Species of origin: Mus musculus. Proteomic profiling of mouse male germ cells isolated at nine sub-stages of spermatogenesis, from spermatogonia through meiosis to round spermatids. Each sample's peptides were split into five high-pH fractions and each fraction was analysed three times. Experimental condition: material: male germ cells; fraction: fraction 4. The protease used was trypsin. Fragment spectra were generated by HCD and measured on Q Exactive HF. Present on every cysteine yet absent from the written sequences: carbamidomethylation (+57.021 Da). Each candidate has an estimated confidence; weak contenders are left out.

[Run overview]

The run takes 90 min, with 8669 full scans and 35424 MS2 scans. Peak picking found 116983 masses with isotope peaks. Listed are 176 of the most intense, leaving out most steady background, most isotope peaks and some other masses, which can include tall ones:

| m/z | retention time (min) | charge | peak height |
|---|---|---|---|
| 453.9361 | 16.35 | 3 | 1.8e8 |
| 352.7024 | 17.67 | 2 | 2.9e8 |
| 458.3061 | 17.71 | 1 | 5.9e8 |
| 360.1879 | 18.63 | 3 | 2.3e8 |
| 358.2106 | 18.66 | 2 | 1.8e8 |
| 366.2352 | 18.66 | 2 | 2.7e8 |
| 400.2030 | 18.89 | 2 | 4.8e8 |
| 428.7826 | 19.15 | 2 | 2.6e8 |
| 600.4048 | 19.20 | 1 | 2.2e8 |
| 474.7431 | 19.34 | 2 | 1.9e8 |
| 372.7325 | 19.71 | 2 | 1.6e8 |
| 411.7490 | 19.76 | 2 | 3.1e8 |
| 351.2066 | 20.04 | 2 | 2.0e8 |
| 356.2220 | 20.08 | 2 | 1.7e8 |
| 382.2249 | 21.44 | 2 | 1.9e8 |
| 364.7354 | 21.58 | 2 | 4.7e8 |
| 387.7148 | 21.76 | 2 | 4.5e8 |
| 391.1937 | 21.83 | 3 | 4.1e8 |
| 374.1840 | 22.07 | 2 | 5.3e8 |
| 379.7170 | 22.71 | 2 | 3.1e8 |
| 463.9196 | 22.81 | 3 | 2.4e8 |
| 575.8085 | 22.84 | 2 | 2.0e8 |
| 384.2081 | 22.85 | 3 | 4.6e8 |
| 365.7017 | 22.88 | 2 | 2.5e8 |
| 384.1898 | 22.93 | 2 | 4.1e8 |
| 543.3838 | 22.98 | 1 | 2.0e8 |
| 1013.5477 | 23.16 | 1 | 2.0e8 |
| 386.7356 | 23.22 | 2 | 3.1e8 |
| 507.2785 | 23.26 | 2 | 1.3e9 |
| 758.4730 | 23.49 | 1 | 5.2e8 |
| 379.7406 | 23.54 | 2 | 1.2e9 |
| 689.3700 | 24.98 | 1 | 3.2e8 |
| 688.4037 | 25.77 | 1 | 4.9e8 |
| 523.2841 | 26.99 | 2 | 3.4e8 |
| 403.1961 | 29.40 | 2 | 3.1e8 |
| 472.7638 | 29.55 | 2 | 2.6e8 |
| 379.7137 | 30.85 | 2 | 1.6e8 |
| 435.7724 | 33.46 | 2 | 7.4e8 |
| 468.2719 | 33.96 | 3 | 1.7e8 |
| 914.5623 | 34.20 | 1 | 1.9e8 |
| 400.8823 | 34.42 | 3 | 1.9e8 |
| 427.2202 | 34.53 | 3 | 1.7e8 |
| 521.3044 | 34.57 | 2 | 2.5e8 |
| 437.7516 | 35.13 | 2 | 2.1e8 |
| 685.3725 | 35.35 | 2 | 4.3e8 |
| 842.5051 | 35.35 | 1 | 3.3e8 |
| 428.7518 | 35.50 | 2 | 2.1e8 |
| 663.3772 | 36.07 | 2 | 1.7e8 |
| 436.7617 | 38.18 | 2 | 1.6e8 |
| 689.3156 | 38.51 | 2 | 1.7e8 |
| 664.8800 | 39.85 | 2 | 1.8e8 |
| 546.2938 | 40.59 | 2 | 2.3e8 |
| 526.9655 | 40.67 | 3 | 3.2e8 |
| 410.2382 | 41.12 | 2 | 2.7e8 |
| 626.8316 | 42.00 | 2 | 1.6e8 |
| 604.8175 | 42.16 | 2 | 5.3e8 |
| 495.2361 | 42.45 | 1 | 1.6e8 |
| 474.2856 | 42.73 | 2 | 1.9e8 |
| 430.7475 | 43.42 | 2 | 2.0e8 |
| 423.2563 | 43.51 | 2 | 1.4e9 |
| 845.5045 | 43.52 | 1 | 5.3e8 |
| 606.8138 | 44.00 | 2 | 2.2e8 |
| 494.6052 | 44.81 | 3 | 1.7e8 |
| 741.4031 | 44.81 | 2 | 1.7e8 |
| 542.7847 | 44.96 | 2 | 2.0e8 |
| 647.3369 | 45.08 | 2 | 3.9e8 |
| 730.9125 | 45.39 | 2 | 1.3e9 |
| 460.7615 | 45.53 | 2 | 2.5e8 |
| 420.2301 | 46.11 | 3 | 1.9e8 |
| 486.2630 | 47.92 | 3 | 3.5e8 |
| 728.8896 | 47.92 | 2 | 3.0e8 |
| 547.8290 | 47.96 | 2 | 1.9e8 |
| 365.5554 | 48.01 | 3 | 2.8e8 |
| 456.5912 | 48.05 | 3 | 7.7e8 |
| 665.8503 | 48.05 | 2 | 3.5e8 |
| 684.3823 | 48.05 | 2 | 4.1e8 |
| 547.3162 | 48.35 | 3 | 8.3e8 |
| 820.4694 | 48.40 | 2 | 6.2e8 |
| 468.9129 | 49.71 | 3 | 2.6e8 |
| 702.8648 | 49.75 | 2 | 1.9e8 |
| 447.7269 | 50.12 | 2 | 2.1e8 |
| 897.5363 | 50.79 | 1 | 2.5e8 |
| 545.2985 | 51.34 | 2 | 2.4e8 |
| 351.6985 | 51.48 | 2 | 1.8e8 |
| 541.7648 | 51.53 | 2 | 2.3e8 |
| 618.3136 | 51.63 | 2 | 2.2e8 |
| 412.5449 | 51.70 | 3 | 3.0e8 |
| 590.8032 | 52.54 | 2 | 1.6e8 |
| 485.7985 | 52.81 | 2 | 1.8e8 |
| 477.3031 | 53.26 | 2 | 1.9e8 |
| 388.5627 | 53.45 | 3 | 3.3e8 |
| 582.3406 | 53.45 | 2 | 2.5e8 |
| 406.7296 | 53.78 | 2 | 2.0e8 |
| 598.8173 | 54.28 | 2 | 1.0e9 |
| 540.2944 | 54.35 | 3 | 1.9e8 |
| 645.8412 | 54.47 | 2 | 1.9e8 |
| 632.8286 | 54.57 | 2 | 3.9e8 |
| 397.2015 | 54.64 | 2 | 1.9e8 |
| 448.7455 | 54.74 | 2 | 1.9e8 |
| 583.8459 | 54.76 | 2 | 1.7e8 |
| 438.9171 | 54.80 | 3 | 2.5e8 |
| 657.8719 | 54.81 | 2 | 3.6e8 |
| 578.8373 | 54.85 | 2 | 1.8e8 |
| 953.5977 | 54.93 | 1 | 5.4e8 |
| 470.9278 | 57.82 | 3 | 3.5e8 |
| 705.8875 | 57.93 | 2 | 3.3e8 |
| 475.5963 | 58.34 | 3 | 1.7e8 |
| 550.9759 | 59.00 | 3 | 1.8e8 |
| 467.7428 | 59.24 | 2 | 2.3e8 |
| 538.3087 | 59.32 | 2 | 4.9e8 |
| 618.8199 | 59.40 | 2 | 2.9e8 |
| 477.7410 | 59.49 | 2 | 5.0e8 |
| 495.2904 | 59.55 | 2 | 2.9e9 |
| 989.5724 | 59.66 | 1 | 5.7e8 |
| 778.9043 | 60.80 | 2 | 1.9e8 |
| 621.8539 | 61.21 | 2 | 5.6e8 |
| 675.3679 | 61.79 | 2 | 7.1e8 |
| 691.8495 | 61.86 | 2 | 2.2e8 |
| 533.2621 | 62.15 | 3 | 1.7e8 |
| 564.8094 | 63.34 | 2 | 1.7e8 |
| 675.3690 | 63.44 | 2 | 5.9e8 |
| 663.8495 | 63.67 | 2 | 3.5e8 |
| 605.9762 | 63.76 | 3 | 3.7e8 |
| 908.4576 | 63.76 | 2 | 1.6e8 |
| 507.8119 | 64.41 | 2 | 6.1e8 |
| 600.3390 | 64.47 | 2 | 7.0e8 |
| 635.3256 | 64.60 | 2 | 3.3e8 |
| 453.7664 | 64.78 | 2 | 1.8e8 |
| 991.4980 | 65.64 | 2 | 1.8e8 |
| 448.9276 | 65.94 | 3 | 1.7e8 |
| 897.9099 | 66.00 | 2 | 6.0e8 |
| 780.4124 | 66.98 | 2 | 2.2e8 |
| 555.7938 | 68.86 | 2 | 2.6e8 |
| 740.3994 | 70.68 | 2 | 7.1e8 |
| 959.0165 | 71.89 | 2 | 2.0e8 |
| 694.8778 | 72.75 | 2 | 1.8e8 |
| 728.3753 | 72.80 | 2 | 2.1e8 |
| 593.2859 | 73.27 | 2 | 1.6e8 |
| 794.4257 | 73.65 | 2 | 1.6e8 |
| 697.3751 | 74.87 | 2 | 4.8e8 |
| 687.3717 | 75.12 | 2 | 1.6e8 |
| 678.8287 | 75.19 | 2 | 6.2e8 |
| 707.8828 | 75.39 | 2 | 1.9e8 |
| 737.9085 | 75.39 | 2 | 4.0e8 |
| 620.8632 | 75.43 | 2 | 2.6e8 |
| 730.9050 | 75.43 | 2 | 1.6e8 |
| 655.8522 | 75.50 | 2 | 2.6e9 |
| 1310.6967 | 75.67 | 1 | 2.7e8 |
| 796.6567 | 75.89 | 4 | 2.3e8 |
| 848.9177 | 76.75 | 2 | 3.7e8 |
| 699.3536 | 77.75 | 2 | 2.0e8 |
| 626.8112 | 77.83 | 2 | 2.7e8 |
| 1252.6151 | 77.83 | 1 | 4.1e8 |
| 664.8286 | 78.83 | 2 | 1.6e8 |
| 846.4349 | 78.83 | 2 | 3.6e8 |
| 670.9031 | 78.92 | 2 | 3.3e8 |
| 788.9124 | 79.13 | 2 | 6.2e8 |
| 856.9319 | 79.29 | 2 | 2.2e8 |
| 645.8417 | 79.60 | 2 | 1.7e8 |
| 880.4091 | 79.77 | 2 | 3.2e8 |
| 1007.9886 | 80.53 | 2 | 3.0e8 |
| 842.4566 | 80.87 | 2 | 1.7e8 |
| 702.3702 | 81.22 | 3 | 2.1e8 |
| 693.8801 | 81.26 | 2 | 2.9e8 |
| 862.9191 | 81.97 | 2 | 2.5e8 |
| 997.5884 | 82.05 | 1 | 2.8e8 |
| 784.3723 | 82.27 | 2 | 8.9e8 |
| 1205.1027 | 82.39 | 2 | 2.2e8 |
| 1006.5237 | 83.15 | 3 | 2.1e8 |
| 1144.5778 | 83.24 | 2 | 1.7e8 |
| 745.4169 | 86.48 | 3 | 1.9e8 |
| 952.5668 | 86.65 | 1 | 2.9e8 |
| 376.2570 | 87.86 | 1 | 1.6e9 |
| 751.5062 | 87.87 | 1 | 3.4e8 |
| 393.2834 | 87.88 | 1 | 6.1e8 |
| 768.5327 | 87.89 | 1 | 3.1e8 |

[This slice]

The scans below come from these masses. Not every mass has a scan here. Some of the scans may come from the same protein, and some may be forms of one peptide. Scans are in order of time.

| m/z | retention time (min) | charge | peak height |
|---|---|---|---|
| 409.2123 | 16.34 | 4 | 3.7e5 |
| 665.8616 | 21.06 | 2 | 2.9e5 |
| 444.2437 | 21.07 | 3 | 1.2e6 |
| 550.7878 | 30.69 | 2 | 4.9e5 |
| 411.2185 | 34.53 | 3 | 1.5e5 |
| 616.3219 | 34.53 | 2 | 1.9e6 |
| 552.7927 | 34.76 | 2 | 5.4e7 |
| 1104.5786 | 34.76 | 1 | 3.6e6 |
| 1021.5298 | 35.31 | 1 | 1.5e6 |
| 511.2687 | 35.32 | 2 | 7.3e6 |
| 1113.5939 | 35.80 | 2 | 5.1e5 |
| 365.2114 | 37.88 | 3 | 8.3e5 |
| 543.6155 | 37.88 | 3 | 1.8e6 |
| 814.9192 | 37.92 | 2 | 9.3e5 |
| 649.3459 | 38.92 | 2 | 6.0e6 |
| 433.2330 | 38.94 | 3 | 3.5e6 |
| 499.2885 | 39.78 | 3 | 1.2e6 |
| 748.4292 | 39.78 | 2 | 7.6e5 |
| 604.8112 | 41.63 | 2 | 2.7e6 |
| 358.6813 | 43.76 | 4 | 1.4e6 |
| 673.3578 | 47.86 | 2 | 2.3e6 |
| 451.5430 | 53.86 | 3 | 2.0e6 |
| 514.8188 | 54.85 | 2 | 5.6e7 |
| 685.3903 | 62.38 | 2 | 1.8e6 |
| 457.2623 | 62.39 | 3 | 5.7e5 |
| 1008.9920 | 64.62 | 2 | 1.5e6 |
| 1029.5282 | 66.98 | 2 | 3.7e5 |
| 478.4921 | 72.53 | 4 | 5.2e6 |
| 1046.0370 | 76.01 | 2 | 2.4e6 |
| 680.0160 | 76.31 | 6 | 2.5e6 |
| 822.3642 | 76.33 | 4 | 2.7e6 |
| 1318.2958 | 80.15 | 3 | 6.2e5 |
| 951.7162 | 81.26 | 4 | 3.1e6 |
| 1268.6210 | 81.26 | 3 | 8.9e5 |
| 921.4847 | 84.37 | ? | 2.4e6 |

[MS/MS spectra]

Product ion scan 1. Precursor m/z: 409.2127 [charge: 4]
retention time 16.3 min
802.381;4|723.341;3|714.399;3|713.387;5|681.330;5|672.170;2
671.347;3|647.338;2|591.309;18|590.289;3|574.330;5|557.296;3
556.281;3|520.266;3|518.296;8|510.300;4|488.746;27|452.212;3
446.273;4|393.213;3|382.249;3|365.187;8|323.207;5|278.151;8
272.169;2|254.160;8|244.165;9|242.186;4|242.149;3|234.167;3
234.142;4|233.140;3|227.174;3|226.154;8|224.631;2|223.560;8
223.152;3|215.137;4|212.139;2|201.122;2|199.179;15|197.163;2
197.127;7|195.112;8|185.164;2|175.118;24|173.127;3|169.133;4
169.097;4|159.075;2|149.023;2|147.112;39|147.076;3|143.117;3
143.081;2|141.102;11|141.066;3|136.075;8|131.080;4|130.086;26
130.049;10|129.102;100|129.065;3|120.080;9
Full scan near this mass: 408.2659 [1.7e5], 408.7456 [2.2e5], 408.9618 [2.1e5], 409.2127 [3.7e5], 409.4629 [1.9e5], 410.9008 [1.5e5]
Interpreted peaks:
ion	m/z
y1 +K	147.11
y2 +M	278.15
y3 +S	365.19
y4 +S	452.21
y7 +PSS	723.34
y9++ +PR	488.75
b2 +KL	242.19
b11++	591.31
y1-H2O	129.10
y1-NH3	130.09
b5-H2O	510.30
Candidate peptides:
1) KLQGTEPRPSSSSMK picked at isotope +1 - 0.99
From: Kinesin light chain 4 (Klc4, Q9DBS5)

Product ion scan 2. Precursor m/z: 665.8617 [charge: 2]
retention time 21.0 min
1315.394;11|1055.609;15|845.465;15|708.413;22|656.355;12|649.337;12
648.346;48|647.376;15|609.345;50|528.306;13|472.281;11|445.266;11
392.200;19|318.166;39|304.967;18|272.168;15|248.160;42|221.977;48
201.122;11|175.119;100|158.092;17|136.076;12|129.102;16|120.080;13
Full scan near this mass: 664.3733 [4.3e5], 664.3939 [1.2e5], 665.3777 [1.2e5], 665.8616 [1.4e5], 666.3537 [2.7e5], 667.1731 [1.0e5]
Interpreted peaks:
ion	m/z
y1 +R	175.12
y2 +P	272.17
y4 +TV	472.28
y5 +H	609.35
y6 +V	708.41
y7 +H	845.47
y9 +PL	1055.61
y9++	528.31
y1-NH3	158.09
TV internal	201.12
Candidate peptides:
1) SSTPLHVHTVPR - 0.99
From: Transcription factor ETV6 (Etv6, P97360)

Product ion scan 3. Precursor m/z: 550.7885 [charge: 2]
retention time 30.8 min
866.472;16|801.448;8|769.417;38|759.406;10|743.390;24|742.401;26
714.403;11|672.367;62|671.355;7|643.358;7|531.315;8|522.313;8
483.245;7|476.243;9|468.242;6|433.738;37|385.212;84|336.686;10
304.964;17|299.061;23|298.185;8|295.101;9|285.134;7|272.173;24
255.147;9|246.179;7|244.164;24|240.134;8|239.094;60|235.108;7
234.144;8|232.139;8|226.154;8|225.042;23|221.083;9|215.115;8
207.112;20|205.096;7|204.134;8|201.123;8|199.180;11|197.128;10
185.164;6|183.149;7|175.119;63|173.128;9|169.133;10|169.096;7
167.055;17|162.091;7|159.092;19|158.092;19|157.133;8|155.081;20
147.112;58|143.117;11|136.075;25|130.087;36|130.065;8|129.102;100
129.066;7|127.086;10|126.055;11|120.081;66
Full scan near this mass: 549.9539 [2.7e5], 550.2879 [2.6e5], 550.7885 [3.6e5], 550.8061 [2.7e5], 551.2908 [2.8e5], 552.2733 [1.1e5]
Interpreted peaks:
ion	m/z
y1 +K	147.11
y2 +S	234.14
y5 +GGQ	476.24
y7 +PV	672.37
y7++	336.69
y8 +P	769.42
y8++	385.21
y9 +P	866.47
y9++	433.74
b2 +FS	235.11
y1-H2O	129.10
y1-NH3	130.09
a2	207.11
Imm-F	120.08
Candidate peptides:
1) FSPPPVGGQSK - 0.98
From: Protein TANC2 (Tanc2, A2A690)

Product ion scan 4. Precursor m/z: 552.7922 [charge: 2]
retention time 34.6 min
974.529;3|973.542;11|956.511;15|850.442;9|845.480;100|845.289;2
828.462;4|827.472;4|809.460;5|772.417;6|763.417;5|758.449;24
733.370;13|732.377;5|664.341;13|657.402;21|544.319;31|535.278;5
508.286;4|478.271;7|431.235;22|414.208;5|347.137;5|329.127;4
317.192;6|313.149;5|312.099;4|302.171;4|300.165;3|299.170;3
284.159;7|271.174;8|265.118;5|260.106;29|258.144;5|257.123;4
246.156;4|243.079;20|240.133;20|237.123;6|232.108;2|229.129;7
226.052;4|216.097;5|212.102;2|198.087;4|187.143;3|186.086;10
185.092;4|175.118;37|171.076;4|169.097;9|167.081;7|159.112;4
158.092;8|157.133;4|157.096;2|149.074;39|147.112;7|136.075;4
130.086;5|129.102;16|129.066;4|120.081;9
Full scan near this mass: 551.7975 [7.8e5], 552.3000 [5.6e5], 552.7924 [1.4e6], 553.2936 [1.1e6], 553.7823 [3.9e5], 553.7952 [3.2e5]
Interpreted peaks:
ion	m/z
y1 +R	175.12
y2 +A	246.16
y3 +A	317.19
y4 +N	431.24
y5 +I	544.32
y6 +L	657.40
y7 +T	758.45
y8 +S	845.48
y9 +Q	973.54
b2 +MQ	260.11
b3 +S	347.14
y1-NH3	158.09
y2-NH3	229.13
y3-NH3	300.17
y4-NH3	414.21
y8-H2O	827.47
y8-NH3	828.46
y9-NH3	956.51
y9-H2O++	478.27
b2-NH3	243.08
b3-H2O	329.13
a2	232.11
NA internal	186.09
QS-H2O internal	198.09
QS internal	216.10
NAA internal	257.12
STL-H2O internal	284.16
INA internal	299.17
STL internal	302.17
Candidate peptides:
1) MQSTLINAAR - 0.99
From: DNA mismatch repair protein Msh2 (Msh2, P43247)

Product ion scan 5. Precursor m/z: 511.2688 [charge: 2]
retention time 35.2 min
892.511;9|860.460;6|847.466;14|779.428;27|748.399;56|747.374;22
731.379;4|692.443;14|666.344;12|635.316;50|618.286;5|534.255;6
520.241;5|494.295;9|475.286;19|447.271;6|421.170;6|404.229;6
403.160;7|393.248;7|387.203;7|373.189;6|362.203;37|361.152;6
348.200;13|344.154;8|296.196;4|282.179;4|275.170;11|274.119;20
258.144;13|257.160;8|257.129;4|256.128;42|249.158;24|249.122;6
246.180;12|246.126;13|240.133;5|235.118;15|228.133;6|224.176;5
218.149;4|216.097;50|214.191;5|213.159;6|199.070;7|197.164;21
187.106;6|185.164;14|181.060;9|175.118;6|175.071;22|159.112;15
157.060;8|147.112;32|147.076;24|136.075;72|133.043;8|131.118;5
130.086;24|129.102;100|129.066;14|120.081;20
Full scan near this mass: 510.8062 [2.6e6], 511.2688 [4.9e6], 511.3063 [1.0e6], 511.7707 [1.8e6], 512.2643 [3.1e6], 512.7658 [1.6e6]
Interpreted peaks:
ion	m/z
y1 +K	147.11
y2 +Q	275.17
y3 +S	362.20
y4 +L	475.29
y5 +C	635.32
y6 +L	748.40
y7 +V	847.47
b2 +SS	175.07
b7	747.37
y1-H2O	129.10
y1-NH3	130.09
y2-H2O	257.16
y2-NH3	258.14
y5-NH3	618.29
y6-NH3	731.38
b2-H2O	157.06
b3-H2O	256.13
a2	147.08
CLS internal	361.15
VLC internal	373.19
LCL internal	387.20
Imm-C(cam)	133.04
Candidate peptides:
1) SSVLCLSQK - 0.99
From: Transforming acidic coiled-coil-containing protein 3 (Tacc3, Q9JJ11)
Apparently also in the isolation window: KIIGDTFVK (2+), giving y2 246.18, y3 393.25, y4 494.30, y6 666.34, y7 779.43, y8 892.51

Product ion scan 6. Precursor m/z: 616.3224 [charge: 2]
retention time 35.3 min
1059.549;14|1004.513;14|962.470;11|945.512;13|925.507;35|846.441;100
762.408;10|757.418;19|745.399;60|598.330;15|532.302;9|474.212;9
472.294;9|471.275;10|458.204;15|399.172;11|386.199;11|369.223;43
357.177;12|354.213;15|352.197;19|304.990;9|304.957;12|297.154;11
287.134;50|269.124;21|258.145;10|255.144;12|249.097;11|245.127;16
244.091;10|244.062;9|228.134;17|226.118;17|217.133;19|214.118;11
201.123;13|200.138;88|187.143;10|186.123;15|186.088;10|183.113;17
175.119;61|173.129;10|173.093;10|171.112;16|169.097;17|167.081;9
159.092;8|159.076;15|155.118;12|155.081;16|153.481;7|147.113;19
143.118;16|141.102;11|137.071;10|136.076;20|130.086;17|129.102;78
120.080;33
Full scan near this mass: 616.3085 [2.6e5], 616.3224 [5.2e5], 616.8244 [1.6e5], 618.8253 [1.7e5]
Interpreted peaks:
ion	m/z
y1 +R	175.12
y3 +PP	369.22
y5 +QT	598.33
y6 +F	745.40
y7 +T	846.44
y8 +V	945.51
y9 +N	1059.55
b2 +AT	173.09
b3 +N	287.13
b4 +V	386.20
y2-NH3	255.14
y3-NH3	352.20
b2-H2O	155.08
b3-H2O	269.12
Imm-F	120.08
Candidate peptides:
1) ATNVTFQTPPR - 0.99
From: Transforming acidic coiled-coil-containing protein 3 (Tacc3, Q9JJ11)

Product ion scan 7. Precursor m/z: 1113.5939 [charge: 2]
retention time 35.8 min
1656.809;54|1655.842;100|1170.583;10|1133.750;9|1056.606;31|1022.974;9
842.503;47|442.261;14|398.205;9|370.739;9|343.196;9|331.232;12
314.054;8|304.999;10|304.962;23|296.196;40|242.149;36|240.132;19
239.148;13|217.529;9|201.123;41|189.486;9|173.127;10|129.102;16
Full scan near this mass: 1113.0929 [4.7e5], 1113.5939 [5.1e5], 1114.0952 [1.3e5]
Interpreted peaks:
ion	m/z
y10	1056.61
y17	1655.84
b2 +VT	201.12
b4 +LQ	442.26
y1-H2O	129.10
b3-H2O	296.20
a2	173.13
LQ internal	242.15
TLQ internal	343.20
Candidate peptides:
1) VTLQKPGESGGDGLRPQIASSK picked at isotope +1 - 0.60
From: Mediator of RNA polymerase II transcription subunit 1 (Med1, Q925J9), if the peptide is right

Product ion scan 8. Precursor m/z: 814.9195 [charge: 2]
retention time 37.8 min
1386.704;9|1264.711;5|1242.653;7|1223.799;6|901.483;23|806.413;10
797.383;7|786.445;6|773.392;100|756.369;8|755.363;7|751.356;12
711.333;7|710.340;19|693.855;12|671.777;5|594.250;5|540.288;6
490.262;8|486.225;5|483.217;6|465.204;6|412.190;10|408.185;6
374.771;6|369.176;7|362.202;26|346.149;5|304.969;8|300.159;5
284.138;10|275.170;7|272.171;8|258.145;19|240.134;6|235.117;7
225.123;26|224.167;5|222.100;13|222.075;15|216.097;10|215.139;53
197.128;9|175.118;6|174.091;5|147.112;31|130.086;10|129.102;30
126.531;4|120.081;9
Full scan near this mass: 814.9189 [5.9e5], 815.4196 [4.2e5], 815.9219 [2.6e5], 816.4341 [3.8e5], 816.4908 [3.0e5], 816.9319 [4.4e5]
Interpreted peaks:
ion	m/z
y1 +K	147.11
y2 +Q	275.17
y3 +S	362.20
y4 +Q	490.26
y6 +PW	773.39
y7 +K	901.48
y11	1242.65
y13 +GS	1386.70
y13++	693.86
y1-H2O	129.10
y1-NH3	130.09
y2-NH3	258.15
y6-NH3	756.37
b2-H2O	225.12
b4-H2O	369.18
b6-H2O	483.22
b8-H2O	710.34
b8-NH3	711.33
a2	215.14
precursor-NH3++	806.41
QS internal	216.10
PW internal	284.14
KPWQ internal	540.29
Candidate peptides:
1) ELGSGGNLKPWQSQK - 0.99
From: Protein TANC2 (Tanc2, A2A690)

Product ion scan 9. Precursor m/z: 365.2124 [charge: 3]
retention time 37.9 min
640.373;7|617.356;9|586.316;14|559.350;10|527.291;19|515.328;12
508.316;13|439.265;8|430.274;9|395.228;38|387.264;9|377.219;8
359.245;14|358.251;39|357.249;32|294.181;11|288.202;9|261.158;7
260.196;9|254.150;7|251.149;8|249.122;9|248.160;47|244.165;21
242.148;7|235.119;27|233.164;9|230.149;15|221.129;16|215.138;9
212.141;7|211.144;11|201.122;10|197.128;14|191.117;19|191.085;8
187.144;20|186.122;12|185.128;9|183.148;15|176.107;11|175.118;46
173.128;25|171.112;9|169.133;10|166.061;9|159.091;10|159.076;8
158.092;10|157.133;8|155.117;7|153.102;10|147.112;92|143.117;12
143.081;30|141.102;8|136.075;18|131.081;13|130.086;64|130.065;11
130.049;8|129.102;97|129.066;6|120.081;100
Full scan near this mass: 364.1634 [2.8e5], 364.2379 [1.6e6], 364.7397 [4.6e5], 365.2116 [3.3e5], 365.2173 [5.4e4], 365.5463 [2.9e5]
Interpreted peaks:
ion	m/z
y1 +K	147.11
y2 +T	248.16
y3 +F	395.23
y4 +L	508.32
b6	586.32
y1-H2O	129.10
y1-NH3	130.09
y2-H2O	230.15
y3-H2O	377.22
b5-H2O	439.27
LAG internal	242.15
Imm-F	120.08
Candidate peptides:
1) KLAGSELFTK - 0.90
From: Zinc finger CCCH domain-containing protein 13 (Zc3h13, E9Q784)

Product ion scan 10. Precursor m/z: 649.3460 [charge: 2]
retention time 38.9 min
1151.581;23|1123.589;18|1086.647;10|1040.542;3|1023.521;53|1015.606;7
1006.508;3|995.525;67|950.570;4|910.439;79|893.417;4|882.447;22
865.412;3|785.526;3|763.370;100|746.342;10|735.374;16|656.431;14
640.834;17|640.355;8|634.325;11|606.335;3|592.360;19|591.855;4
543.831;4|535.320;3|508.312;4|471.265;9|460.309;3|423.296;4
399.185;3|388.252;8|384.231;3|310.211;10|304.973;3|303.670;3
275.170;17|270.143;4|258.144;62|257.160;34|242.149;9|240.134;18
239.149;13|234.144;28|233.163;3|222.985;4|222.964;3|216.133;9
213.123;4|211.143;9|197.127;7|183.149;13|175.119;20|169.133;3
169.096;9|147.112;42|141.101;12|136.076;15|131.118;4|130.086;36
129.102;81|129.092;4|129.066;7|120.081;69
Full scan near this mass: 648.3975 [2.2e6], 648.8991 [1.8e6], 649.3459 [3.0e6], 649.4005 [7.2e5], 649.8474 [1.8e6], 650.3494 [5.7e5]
Interpreted peaks:
ion	m/z
y1 +K	147.11
y2 +Q	275.17
y3 +L	388.25
y4 +F	535.32
b3 +RVQ	384.23
b4 +S	471.27
b5 +Y	634.33
b6 +E	763.37
b7 +F	910.44
b8 +L	1023.52
b9 +Q	1151.58
y1-H2O	129.10
y1-NH3	130.09
y2-H2O	257.16
y2-NH3	258.14
b2-NH3	239.15
b6-NH3	746.34
b7-NH3	893.42
a5	606.34
a6	735.37
a7	882.45
a8	995.53
a9	1123.59
precursor-NH3++	640.83
LQ internal	242.15
Imm-F	120.08
Imm-Y	136.08
Candidate peptides:
1) RVQSYEFLQK - 0.99
From: DNA-directed RNA polymerase III subunit RPC5 (Polr3e, Q9CZT4)

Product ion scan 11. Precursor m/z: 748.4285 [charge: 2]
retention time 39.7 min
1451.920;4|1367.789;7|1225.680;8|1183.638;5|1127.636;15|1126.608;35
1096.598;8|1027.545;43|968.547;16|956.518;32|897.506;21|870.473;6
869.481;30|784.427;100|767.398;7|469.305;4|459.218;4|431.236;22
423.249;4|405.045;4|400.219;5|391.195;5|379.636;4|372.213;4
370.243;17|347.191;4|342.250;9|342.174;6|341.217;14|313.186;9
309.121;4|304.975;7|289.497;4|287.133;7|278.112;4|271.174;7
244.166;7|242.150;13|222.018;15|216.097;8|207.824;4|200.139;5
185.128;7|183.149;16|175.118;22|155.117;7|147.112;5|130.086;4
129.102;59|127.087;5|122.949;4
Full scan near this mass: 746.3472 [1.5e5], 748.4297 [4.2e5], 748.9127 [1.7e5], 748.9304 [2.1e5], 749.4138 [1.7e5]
Interpreted peaks:
ion	m/z
y1 +R	175.12
y3 +QQ	431.24
y7	869.48
y8 +S	956.52
y9 +A	1027.55
y10 +V	1126.61
y11 +V	1225.68
b2 +KA	200.14
b3 +A	271.17
b4 +V	370.24
b5 +V	469.31
a4	342.25
AAV internal	242.15
AAVV internal	341.22
Candidate peptides:
1) KAAVVASPLLDQQR - 0.99
From: Zinc finger CCCH domain-containing protein 13 (Zc3h13, E9Q784)

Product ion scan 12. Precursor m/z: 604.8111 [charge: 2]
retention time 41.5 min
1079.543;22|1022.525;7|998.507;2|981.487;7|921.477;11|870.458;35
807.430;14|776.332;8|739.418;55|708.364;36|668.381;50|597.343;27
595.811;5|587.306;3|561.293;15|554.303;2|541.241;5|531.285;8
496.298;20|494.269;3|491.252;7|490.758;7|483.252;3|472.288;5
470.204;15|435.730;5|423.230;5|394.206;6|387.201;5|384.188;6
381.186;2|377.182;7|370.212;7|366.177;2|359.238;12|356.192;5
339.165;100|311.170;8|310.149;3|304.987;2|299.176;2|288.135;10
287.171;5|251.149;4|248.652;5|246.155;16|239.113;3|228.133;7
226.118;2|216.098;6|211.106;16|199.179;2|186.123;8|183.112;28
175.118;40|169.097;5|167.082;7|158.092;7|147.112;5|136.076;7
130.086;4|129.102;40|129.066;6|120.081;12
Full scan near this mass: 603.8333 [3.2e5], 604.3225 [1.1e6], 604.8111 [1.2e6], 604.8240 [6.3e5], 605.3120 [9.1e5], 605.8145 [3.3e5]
Interpreted peaks:
ion	m/z
y1 +R	175.12
y2 +A	246.16
y3 +I	359.24
y4 +H	496.30
y5 +T	597.34
y5++	299.18
y6 +A	668.38
y7 +A	739.42
y7++	370.21
y8 +M	870.46
y8++	435.73
y9 +Q	998.51
b2 +[Gln->pyro-Glu]-QV	211.11
b3 +Q	339.17
b4 +M	470.20
b5 +A	541.24
y1-NH3	158.09
y9-NH3	981.49
y9-H2O++	490.76
y9-NH3++	491.25
a2	183.11
a3	311.17
precursor-H2O++	595.81
VQ internal	228.13
TH internal	239.11
HI internal	251.15
ATH internal	310.15
AATH internal	381.19
ATHI internal	423.23
Candidate peptides:
1) [Gln->pyro-Glu]-QVQMAATHIAR - 0.99
From: Transcription initiation factor IIB (Gtf2b, P62915)
Apparently also in the isolation window: KGTNVFGSLER (2+), giving b2 186.12, b3 287.17, y5 561.29, y6 708.36, y7 807.43, y8 921.48, y9 1022.53, y10 1079.54

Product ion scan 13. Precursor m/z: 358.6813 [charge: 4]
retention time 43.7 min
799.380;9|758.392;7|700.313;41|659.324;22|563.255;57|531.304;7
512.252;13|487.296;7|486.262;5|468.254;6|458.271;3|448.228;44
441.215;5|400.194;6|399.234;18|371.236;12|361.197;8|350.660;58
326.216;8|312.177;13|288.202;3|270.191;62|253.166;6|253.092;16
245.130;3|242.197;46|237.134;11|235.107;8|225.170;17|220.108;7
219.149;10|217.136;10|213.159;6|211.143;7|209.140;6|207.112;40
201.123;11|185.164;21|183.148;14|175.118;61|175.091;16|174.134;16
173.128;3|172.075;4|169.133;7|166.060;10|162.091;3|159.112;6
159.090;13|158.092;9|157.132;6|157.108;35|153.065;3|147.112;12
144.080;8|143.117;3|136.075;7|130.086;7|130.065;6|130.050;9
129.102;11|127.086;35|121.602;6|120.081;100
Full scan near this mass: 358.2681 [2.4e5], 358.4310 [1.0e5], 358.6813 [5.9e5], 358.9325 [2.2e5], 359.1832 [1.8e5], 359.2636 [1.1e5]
Interpreted peaks:
ion	m/z
y1 +R	175.12
y2 +W	361.20
y3 +S	448.23
y4 +D	563.26
y5 +H	700.31
y5++	350.66
y6 +V	799.38
y6++	400.19
b2 +RL	270.19
b3 +E	399.23
b4 +S	486.26
y1-H2O	157.11
y1-NH3	158.09
b2-NH3	253.17
b2-NH3++	127.09
b4-H2O	468.25
a2	242.20
a3	371.24
a4	458.27
SF-CO internal	207.11
VH-CO internal	209.14
SF internal	235.11
VH internal	237.13
HD internal	253.09
Imm-F	120.08
Imm-W	159.09
Candidate peptides:
1) RLESFVHDSWR - 0.99
From: Large ribosomal subunit protein uL30-like 1 (Rpl7l1, Q9D8M4)
Apparently also in the isolation window: AMLVFAEHR (3+), giving y2 312.18, y3 441.22, y4 512.25, y5 659.32, y6 758.39

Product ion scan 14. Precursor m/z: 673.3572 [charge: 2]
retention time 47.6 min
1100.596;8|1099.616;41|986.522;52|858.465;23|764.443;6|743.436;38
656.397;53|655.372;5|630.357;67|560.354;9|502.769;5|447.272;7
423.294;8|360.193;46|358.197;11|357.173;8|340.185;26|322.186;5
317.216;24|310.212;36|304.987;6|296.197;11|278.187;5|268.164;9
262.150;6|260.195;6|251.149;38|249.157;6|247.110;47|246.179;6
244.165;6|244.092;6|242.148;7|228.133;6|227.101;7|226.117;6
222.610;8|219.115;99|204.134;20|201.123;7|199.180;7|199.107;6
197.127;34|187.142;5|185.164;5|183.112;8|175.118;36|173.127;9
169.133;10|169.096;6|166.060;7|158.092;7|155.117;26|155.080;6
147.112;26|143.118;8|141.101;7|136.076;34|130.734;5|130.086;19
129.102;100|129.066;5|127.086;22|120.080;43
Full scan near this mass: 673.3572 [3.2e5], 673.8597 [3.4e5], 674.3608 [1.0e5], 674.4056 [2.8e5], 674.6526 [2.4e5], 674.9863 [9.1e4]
Interpreted peaks:
ion	m/z
y1 +R	175.12
y2 +S	262.15
y6	630.36
y7 +I	743.44
y8 +D	858.47
y9 +Q	986.52
y10 +I	1099.62
b2 +M[Oxidation]V	247.11
b3 +I	360.19
y1-NH3	158.09
b2-CH4SO	183.11
b3-CH4SO	296.20
a2	219.12
PAV internal	268.16
IQD internal	357.17
Candidate peptides:
1) M[Oxidation]VIQDIPAVTSR - 0.99
From: Doublesex- and mab-3-related transcription factor 1 (Dmrt1, Q9QZ59)

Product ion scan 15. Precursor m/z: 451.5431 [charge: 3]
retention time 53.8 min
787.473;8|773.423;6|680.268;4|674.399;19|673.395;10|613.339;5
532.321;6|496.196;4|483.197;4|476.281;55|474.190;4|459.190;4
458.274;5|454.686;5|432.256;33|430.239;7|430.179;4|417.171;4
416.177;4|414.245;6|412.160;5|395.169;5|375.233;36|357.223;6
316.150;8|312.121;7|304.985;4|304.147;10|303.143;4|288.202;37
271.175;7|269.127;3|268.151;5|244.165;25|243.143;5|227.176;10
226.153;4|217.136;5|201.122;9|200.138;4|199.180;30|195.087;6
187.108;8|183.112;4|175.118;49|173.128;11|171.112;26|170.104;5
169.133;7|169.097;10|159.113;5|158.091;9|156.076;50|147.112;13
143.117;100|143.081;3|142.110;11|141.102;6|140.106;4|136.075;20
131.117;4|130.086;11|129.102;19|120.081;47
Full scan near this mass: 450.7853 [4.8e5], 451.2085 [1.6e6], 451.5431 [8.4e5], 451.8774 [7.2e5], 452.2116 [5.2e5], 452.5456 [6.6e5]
Interpreted peaks: no ion series assigned
Candidate peptides: none found

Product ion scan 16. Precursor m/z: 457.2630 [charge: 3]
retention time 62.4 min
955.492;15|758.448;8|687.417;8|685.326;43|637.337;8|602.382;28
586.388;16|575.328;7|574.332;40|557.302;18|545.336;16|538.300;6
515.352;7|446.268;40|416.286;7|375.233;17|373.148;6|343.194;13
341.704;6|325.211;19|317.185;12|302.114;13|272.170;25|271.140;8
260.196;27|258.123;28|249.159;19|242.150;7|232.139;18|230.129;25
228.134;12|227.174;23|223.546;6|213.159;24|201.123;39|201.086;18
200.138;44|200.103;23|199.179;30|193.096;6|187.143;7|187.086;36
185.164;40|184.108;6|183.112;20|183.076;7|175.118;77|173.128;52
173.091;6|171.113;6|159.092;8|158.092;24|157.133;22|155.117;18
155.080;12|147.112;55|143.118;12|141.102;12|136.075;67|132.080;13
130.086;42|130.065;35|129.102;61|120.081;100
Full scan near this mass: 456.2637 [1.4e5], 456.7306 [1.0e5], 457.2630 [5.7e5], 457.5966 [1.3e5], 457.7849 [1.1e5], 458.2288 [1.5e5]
Interpreted peaks:
ion	m/z
y1 +R	175.12
y3 +SL	375.23
y4 +A	446.27
y5 +Q	574.33
y6 +L	687.42
y7 +A	758.45
b2 +AQ	200.10
b3 +A	271.14
y1-NH3	158.09
y5-NH3	557.30
b2-NH3	183.08
Candidate peptides:
1) AQAEVLALQASLR - 0.99
From: Transforming acidic coiled-coil-containing protein 3 (Tacc3, Q9JJ11)

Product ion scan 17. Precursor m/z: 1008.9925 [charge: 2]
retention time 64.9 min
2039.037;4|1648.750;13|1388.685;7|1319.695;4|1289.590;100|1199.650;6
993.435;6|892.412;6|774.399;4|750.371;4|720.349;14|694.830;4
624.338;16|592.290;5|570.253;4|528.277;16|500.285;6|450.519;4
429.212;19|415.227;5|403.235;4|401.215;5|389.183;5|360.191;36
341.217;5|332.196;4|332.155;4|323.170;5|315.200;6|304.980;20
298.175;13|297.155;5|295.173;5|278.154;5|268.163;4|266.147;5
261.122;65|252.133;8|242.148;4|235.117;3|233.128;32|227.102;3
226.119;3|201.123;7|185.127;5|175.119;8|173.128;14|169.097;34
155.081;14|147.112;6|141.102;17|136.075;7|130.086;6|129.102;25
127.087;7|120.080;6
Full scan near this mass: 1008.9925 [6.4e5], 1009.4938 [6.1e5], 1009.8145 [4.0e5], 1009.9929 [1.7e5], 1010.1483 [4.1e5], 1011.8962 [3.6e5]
Interpreted peaks:
ion	m/z
y1 +K	147.11
y2 +M	278.15
y4 +WQ	592.29
y5 +Q	720.35
y7 +GN[Deamidated]	892.41
y8 +T	993.44
y11 +PAQ	1289.59
y12 +V	1388.69
y12++	694.83
y14 +PY	1648.75
b2 +SL	201.12
b3 +P	298.18
y1-H2O	129.10
y1-NH3	130.09
y2-NH3	261.12
y3-NH3	389.18
a2	173.13
PA-CO internal	141.10
PA internal	169.10
PAP internal	266.15
VPA internal	268.16
PAQ internal	297.16
PYV internal	360.19
PAPY internal	429.21
PAPYV internal	528.28
PAQTGN[Deamidated] internal	570.25
Imm-Y	136.08
Candidate peptides:
1) SLPAPYVPAQTGN[Deamidated]QWQMK - 0.95
From: Doublesex- and mab-3-related transcription factor 1 (Dmrt1, Q9QZ59)

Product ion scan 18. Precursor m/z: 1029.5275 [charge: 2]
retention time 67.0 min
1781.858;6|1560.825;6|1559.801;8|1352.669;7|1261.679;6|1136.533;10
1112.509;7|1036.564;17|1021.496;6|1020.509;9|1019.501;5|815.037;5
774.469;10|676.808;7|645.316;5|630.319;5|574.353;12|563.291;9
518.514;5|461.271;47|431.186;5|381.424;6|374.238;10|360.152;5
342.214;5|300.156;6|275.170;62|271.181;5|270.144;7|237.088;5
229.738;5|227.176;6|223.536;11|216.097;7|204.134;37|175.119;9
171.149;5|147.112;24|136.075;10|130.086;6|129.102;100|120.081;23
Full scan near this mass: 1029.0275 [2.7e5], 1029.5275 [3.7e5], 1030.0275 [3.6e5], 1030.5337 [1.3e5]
Interpreted peaks:
ion	m/z
y1 +K	147.11
y2 +G	204.13
y3 +A	275.17
y4 +V	374.24
y5 +S	461.27
y6 +I	574.35
y8 +SI	774.47
y10 +DF	1036.56
b10	1021.50
y1-H2O	129.10
y1-NH3	130.09
b13-H2O++	676.81
precursor-NH3++	1020.51
SQ internal	216.10
II internal	227.18
GSSQ internal	360.15
Imm-F	120.08
Candidate peptides:
1) FKGSSQADTVDFSIISVAGK picked at isotope +1 - 0.99
From: Mediator of RNA polymerase II transcription subunit 1 (Med1, Q925J9)

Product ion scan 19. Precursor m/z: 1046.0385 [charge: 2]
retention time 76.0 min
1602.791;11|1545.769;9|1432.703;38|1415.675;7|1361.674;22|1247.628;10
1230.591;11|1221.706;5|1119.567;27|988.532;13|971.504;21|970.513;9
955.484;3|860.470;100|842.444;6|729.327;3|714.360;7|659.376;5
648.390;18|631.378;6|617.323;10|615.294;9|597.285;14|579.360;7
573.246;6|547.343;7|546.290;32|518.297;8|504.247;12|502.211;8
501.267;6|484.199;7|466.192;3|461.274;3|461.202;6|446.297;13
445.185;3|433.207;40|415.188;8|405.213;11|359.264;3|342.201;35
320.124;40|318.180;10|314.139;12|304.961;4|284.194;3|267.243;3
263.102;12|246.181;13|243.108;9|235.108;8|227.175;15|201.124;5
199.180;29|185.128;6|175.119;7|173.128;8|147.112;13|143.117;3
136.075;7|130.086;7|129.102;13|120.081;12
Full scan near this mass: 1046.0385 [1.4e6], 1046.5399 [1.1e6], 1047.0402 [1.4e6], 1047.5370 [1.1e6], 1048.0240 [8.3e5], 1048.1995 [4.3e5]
Interpreted peaks:
ion	m/z
y1 +K	147.11
y2 +V	246.18
y3 +I	359.26
y4 +S	446.30
y5 +T	547.34
y6 +T	648.39
y8 +PD	860.47
y9 +Q	988.53
y10 +M	1119.57
y11 +Q	1247.63
y12 +N	1361.67
y13 +A	1432.70
b2 +LI	227.18
b3 +D	342.20
b5 +FG	546.29
b6 +I	659.38
y1-H2O	129.10
y1-NH3	130.09
y9-H2O	970.51
y9-NH3	971.50
y11-NH3	1230.59
y13-NH3	1415.68
b9-NH3	955.48
a2	199.18
a5	518.30
a6	631.38
SI-CO internal	173.13
IA internal	185.13
SI internal	201.12
DF-CO internal	235.11
NQ internal	243.11
DF internal	263.10
FGI internal	318.18
DFG internal	320.12
IDFG internal	433.21
ANQM internal	445.19
PDTTS internal	502.21
PDTTSI internal	615.29
Imm-F	120.08
Candidate peptides:
1) LIDFGIANQMQPDTTSIVK - 0.99
From: Dual specificity protein kinase TTK (Ttk, P35761)

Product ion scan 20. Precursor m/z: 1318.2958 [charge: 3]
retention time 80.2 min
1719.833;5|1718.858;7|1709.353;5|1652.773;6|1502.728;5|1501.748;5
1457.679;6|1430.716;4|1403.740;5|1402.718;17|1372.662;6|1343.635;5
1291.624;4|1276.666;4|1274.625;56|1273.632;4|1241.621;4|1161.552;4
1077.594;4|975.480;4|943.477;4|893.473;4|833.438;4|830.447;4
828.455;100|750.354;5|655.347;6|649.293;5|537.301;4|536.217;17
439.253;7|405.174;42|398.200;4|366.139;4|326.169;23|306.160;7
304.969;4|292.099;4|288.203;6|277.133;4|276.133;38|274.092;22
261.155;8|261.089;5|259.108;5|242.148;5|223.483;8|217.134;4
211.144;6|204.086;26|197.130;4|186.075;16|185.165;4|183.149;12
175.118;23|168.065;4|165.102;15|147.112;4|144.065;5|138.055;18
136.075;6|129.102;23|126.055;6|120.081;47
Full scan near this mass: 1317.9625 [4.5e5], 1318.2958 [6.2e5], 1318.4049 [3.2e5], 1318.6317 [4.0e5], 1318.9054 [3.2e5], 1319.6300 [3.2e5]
Interpreted peaks:
ion	m/z
y1 +R	175.12
y2 +L	288.20
y7	828.46
y8 +D	943.48
y11 +PSF	1274.63
y12 +K	1402.72
y23++	1372.66
b2 +FQ	276.13
b3 +E	405.17
b4 +M	536.22
b5 +I	649.29
b2-NH3	259.11
EM internal	261.09
Imm-F	120.08
Candidate peptides:
1) FQEMIETTLDMDQVENHEFLVKPSFDPNLSELR picked at isotope +1 - 0.90
From: DNA mismatch repair protein Msh2 (Msh2, P43247)

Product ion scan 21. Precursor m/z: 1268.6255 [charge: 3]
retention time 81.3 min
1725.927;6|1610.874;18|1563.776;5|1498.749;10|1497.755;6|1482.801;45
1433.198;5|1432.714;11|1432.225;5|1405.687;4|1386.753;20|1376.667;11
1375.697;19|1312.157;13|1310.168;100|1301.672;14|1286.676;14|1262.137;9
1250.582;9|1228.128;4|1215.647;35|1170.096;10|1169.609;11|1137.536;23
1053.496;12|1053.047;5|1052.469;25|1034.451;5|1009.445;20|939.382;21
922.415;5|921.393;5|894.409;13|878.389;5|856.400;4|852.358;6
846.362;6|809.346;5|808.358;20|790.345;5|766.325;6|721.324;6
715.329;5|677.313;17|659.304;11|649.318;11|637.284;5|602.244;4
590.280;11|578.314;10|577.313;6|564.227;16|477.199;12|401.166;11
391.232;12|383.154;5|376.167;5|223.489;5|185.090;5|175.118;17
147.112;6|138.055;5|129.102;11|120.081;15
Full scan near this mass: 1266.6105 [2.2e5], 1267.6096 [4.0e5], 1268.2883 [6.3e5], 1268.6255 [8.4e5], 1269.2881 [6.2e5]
Interpreted peaks:
ion	m/z
y1 +R	175.12
y11	1215.65
y12 +A	1286.68
y14 +PV	1482.80
y15 +K	1610.87
y16 +D	1725.93
y21++	1169.61
y24++ +PPS	1310.17
y25++ +M	1375.70
y26++ +L	1432.23
y27++ +M	1497.76
b2 +SP	185.09
b4 +SE	401.17
b5 +Y	564.23
b6 +L	677.31
b7 +M	808.36
b8 +M	939.38
b9 +L	1052.47
y24-NH3++	1301.67
b4-H2O	383.15
b6-H2O	659.30
b7-H2O	790.35
b8-H2O	921.39
b9-H2O	1034.45
a6	649.32
LMM internal	376.17
PSEY internal	477.20
PSEYL internal	590.28
PPSPEE internal	637.28
PSEYLM internal	721.32
Candidate peptides:
1) SPSEYLMMLMPPSPEEEKDKPVAPSNVLSMAQLR picked at isotope +2 - 0.90
From: DNA-directed RNA polymerase III subunit RPC5 (Polr3e, Q9CZT4)

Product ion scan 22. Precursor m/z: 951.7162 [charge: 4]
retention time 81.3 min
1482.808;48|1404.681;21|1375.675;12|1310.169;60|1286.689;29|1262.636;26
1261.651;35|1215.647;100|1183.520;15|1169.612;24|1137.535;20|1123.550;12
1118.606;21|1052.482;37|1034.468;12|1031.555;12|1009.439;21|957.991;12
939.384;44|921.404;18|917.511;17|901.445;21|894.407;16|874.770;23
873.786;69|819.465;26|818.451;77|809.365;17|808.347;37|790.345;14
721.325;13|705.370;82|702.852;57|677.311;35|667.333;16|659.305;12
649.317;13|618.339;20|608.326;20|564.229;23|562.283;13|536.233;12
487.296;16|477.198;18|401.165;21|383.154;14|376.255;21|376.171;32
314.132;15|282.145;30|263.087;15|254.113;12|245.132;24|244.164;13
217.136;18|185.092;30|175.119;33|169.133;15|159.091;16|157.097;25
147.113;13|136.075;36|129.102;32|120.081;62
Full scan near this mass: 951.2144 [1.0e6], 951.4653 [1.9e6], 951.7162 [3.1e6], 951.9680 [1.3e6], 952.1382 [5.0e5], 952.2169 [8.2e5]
Interpreted peaks:
ion	m/z
y1 +R	175.12
y4 +AQL	487.30
y5 +M	618.34
y6 +S	705.37
y7 +L	818.45
y8 +V	917.51
y9 +N	1031.56
y10 +S	1118.61
y11 +P	1215.65
y11++	608.33
y12 +A	1286.69
y14 +PV	1482.81
y21++	1169.61
y23++ +PS	1261.65
y24++ +P	1310.17
y24+++	873.79
y25++ +M	1375.68
b2 +SP	185.09
b4 +SE	401.17
b5 +Y	564.23
b6 +L	677.31
b7 +M	808.35
b8 +M	939.38
b9 +L	1052.48
b10 +M	1183.52
b3-H2O	254.11
b4-H2O	383.15
b6-H2O	659.31
b7-H2O	790.35
b9-H2O	1034.47
a2	157.10
a5	536.23
a6	649.32
LM-CO internal	217.14
LM internal	245.13
MM internal	263.09
PPS internal	282.15
PSE internal	314.13
LMM internal	376.17
PSEY internal	477.20
PSEYLM internal	721.33
Imm-Y	136.08
Candidate peptides:
1) SPSEYLMMLMPPSPEEEKDKPVAPSNVLSMAQLR picked at isotope +2 - 0.99
From: DNA-directed RNA polymerase III subunit RPC5 (Polr3e, Q9CZT4)

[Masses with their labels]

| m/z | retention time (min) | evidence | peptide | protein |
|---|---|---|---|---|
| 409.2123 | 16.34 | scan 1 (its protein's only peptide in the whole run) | KLQGTEPRPSSSSMK picked at isotope +1 | Klc4 (rests on one peptide) |
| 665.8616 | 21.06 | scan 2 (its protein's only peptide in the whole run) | SSTPLHVHTVPR | Etv6 (rests on one peptide) |
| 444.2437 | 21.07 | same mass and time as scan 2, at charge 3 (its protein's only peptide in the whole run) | SSTPLHVHTVPR | Etv6 (rests on one peptide) |
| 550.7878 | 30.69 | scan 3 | FSPPPVGGQSK | Tanc2 |
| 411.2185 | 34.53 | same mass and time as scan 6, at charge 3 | ATNVTFQTPPR | Tacc3 |
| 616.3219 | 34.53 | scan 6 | ATNVTFQTPPR | Tacc3 |
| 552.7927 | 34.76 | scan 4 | MQSTLINAAR | Msh2 |
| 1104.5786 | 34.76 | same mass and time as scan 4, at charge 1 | MQSTLINAAR | Msh2 |
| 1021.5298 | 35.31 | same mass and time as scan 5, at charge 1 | SSVLCLSQK | Tacc3 |
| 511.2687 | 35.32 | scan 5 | SSVLCLSQK | Tacc3 |
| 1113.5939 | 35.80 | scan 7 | VTLQKPGESGGDGLRPQIASSK picked at isotope +1 (uncertain) | Med1, if the peptide is right |
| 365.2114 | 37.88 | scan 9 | KLAGSELFTK | Zc3h13 |
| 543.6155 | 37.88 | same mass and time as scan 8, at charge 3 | ELGSGGNLKPWQSQK | Tanc2 |
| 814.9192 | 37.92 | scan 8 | ELGSGGNLKPWQSQK | Tanc2 |
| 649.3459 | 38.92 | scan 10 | RVQSYEFLQK | Polr3e |
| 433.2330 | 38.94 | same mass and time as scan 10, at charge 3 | RVQSYEFLQK | Polr3e |
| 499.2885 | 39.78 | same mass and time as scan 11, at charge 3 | KAAVVASPLLDQQR | Zc3h13 |
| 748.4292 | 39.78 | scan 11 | KAAVVASPLLDQQR | Zc3h13 |
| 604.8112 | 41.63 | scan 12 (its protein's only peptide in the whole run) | [Gln->pyro-Glu]-QVQMAATHIAR | Gtf2b (rests on one peptide) |
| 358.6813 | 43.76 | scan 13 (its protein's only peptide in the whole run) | RLESFVHDSWR | Rpl7l1 (rests on one peptide) |
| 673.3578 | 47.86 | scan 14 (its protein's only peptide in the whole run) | M[Oxidation]VIQDIPAVTSR | Dmrt1 (rests on one peptide) |
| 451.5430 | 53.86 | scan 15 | not assigned | - |
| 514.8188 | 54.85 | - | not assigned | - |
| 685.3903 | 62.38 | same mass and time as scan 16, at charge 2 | AQAEVLALQASLR | Tacc3 |
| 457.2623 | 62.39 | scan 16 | AQAEVLALQASLR | Tacc3 |
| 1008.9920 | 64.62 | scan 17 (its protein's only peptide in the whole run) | SLPAPYVPAQTGN[Deamidated]QWQMK | Dmrt1 (rests on one peptide) |
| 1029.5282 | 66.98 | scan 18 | FKGSSQADTVDFSIISVAGK picked at isotope +1 | Med1 |
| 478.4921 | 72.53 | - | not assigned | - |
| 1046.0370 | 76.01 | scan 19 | LIDFGIANQMQPDTTSIVK | Ttk |
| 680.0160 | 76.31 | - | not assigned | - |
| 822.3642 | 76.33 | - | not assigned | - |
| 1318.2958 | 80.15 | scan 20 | FQEMIETTLDMDQVENHEFLVKPSFDPNLSELR picked at isotope +1 | Msh2 |
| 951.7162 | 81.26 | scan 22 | SPSEYLMMLMPPSPEEEKDKPVAPSNVLSMAQLR picked at isotope +2 | Polr3e |
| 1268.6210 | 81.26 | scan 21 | SPSEYLMMLMPPSPEEEKDKPVAPSNVLSMAQLR picked at isotope +2 | Polr3e |
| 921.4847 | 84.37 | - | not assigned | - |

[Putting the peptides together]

- Scans 3 and 8: 2 peptides of Protein TANC2 (Tanc2, A2A690). These scans cover residues 204-218 and 1520-1530 of its 1994 residues.
- Scans 4 and 20: 2 peptides of DNA mismatch repair protein Msh2 (Msh2, P43247). These scans cover residues 450-482 and 492-501 of its 935 residues.
- Scans 5, 6 and 16: 3 peptides of Transforming acidic coiled-coil-containing protein 3 (Tacc3, Q9JJ11). These scans cover residues 33-41, 52-62 and 582-594 of its 631 residues.
- Scans 9 and 11: 2 peptides of Zinc finger CCCH domain-containing protein 13 (Zc3h13, E9Q784). These scans cover residues 236-249 and 1596-1605 of its 1729 residues.
- Scans 10, 21 and 22: 2 peptides of DNA-directed RNA polymerase III subunit RPC5 (Polr3e, Q9CZT4). These scans cover residues 189-198 and 241-274 of its 710 residues.
- Scans 14 and 17: 2 peptides of Doublesex- and mab-3-related transcription factor 1 (Dmrt1, Q9QZ59). These scans cover residues 181-192 and 257-274 of its 374 residues.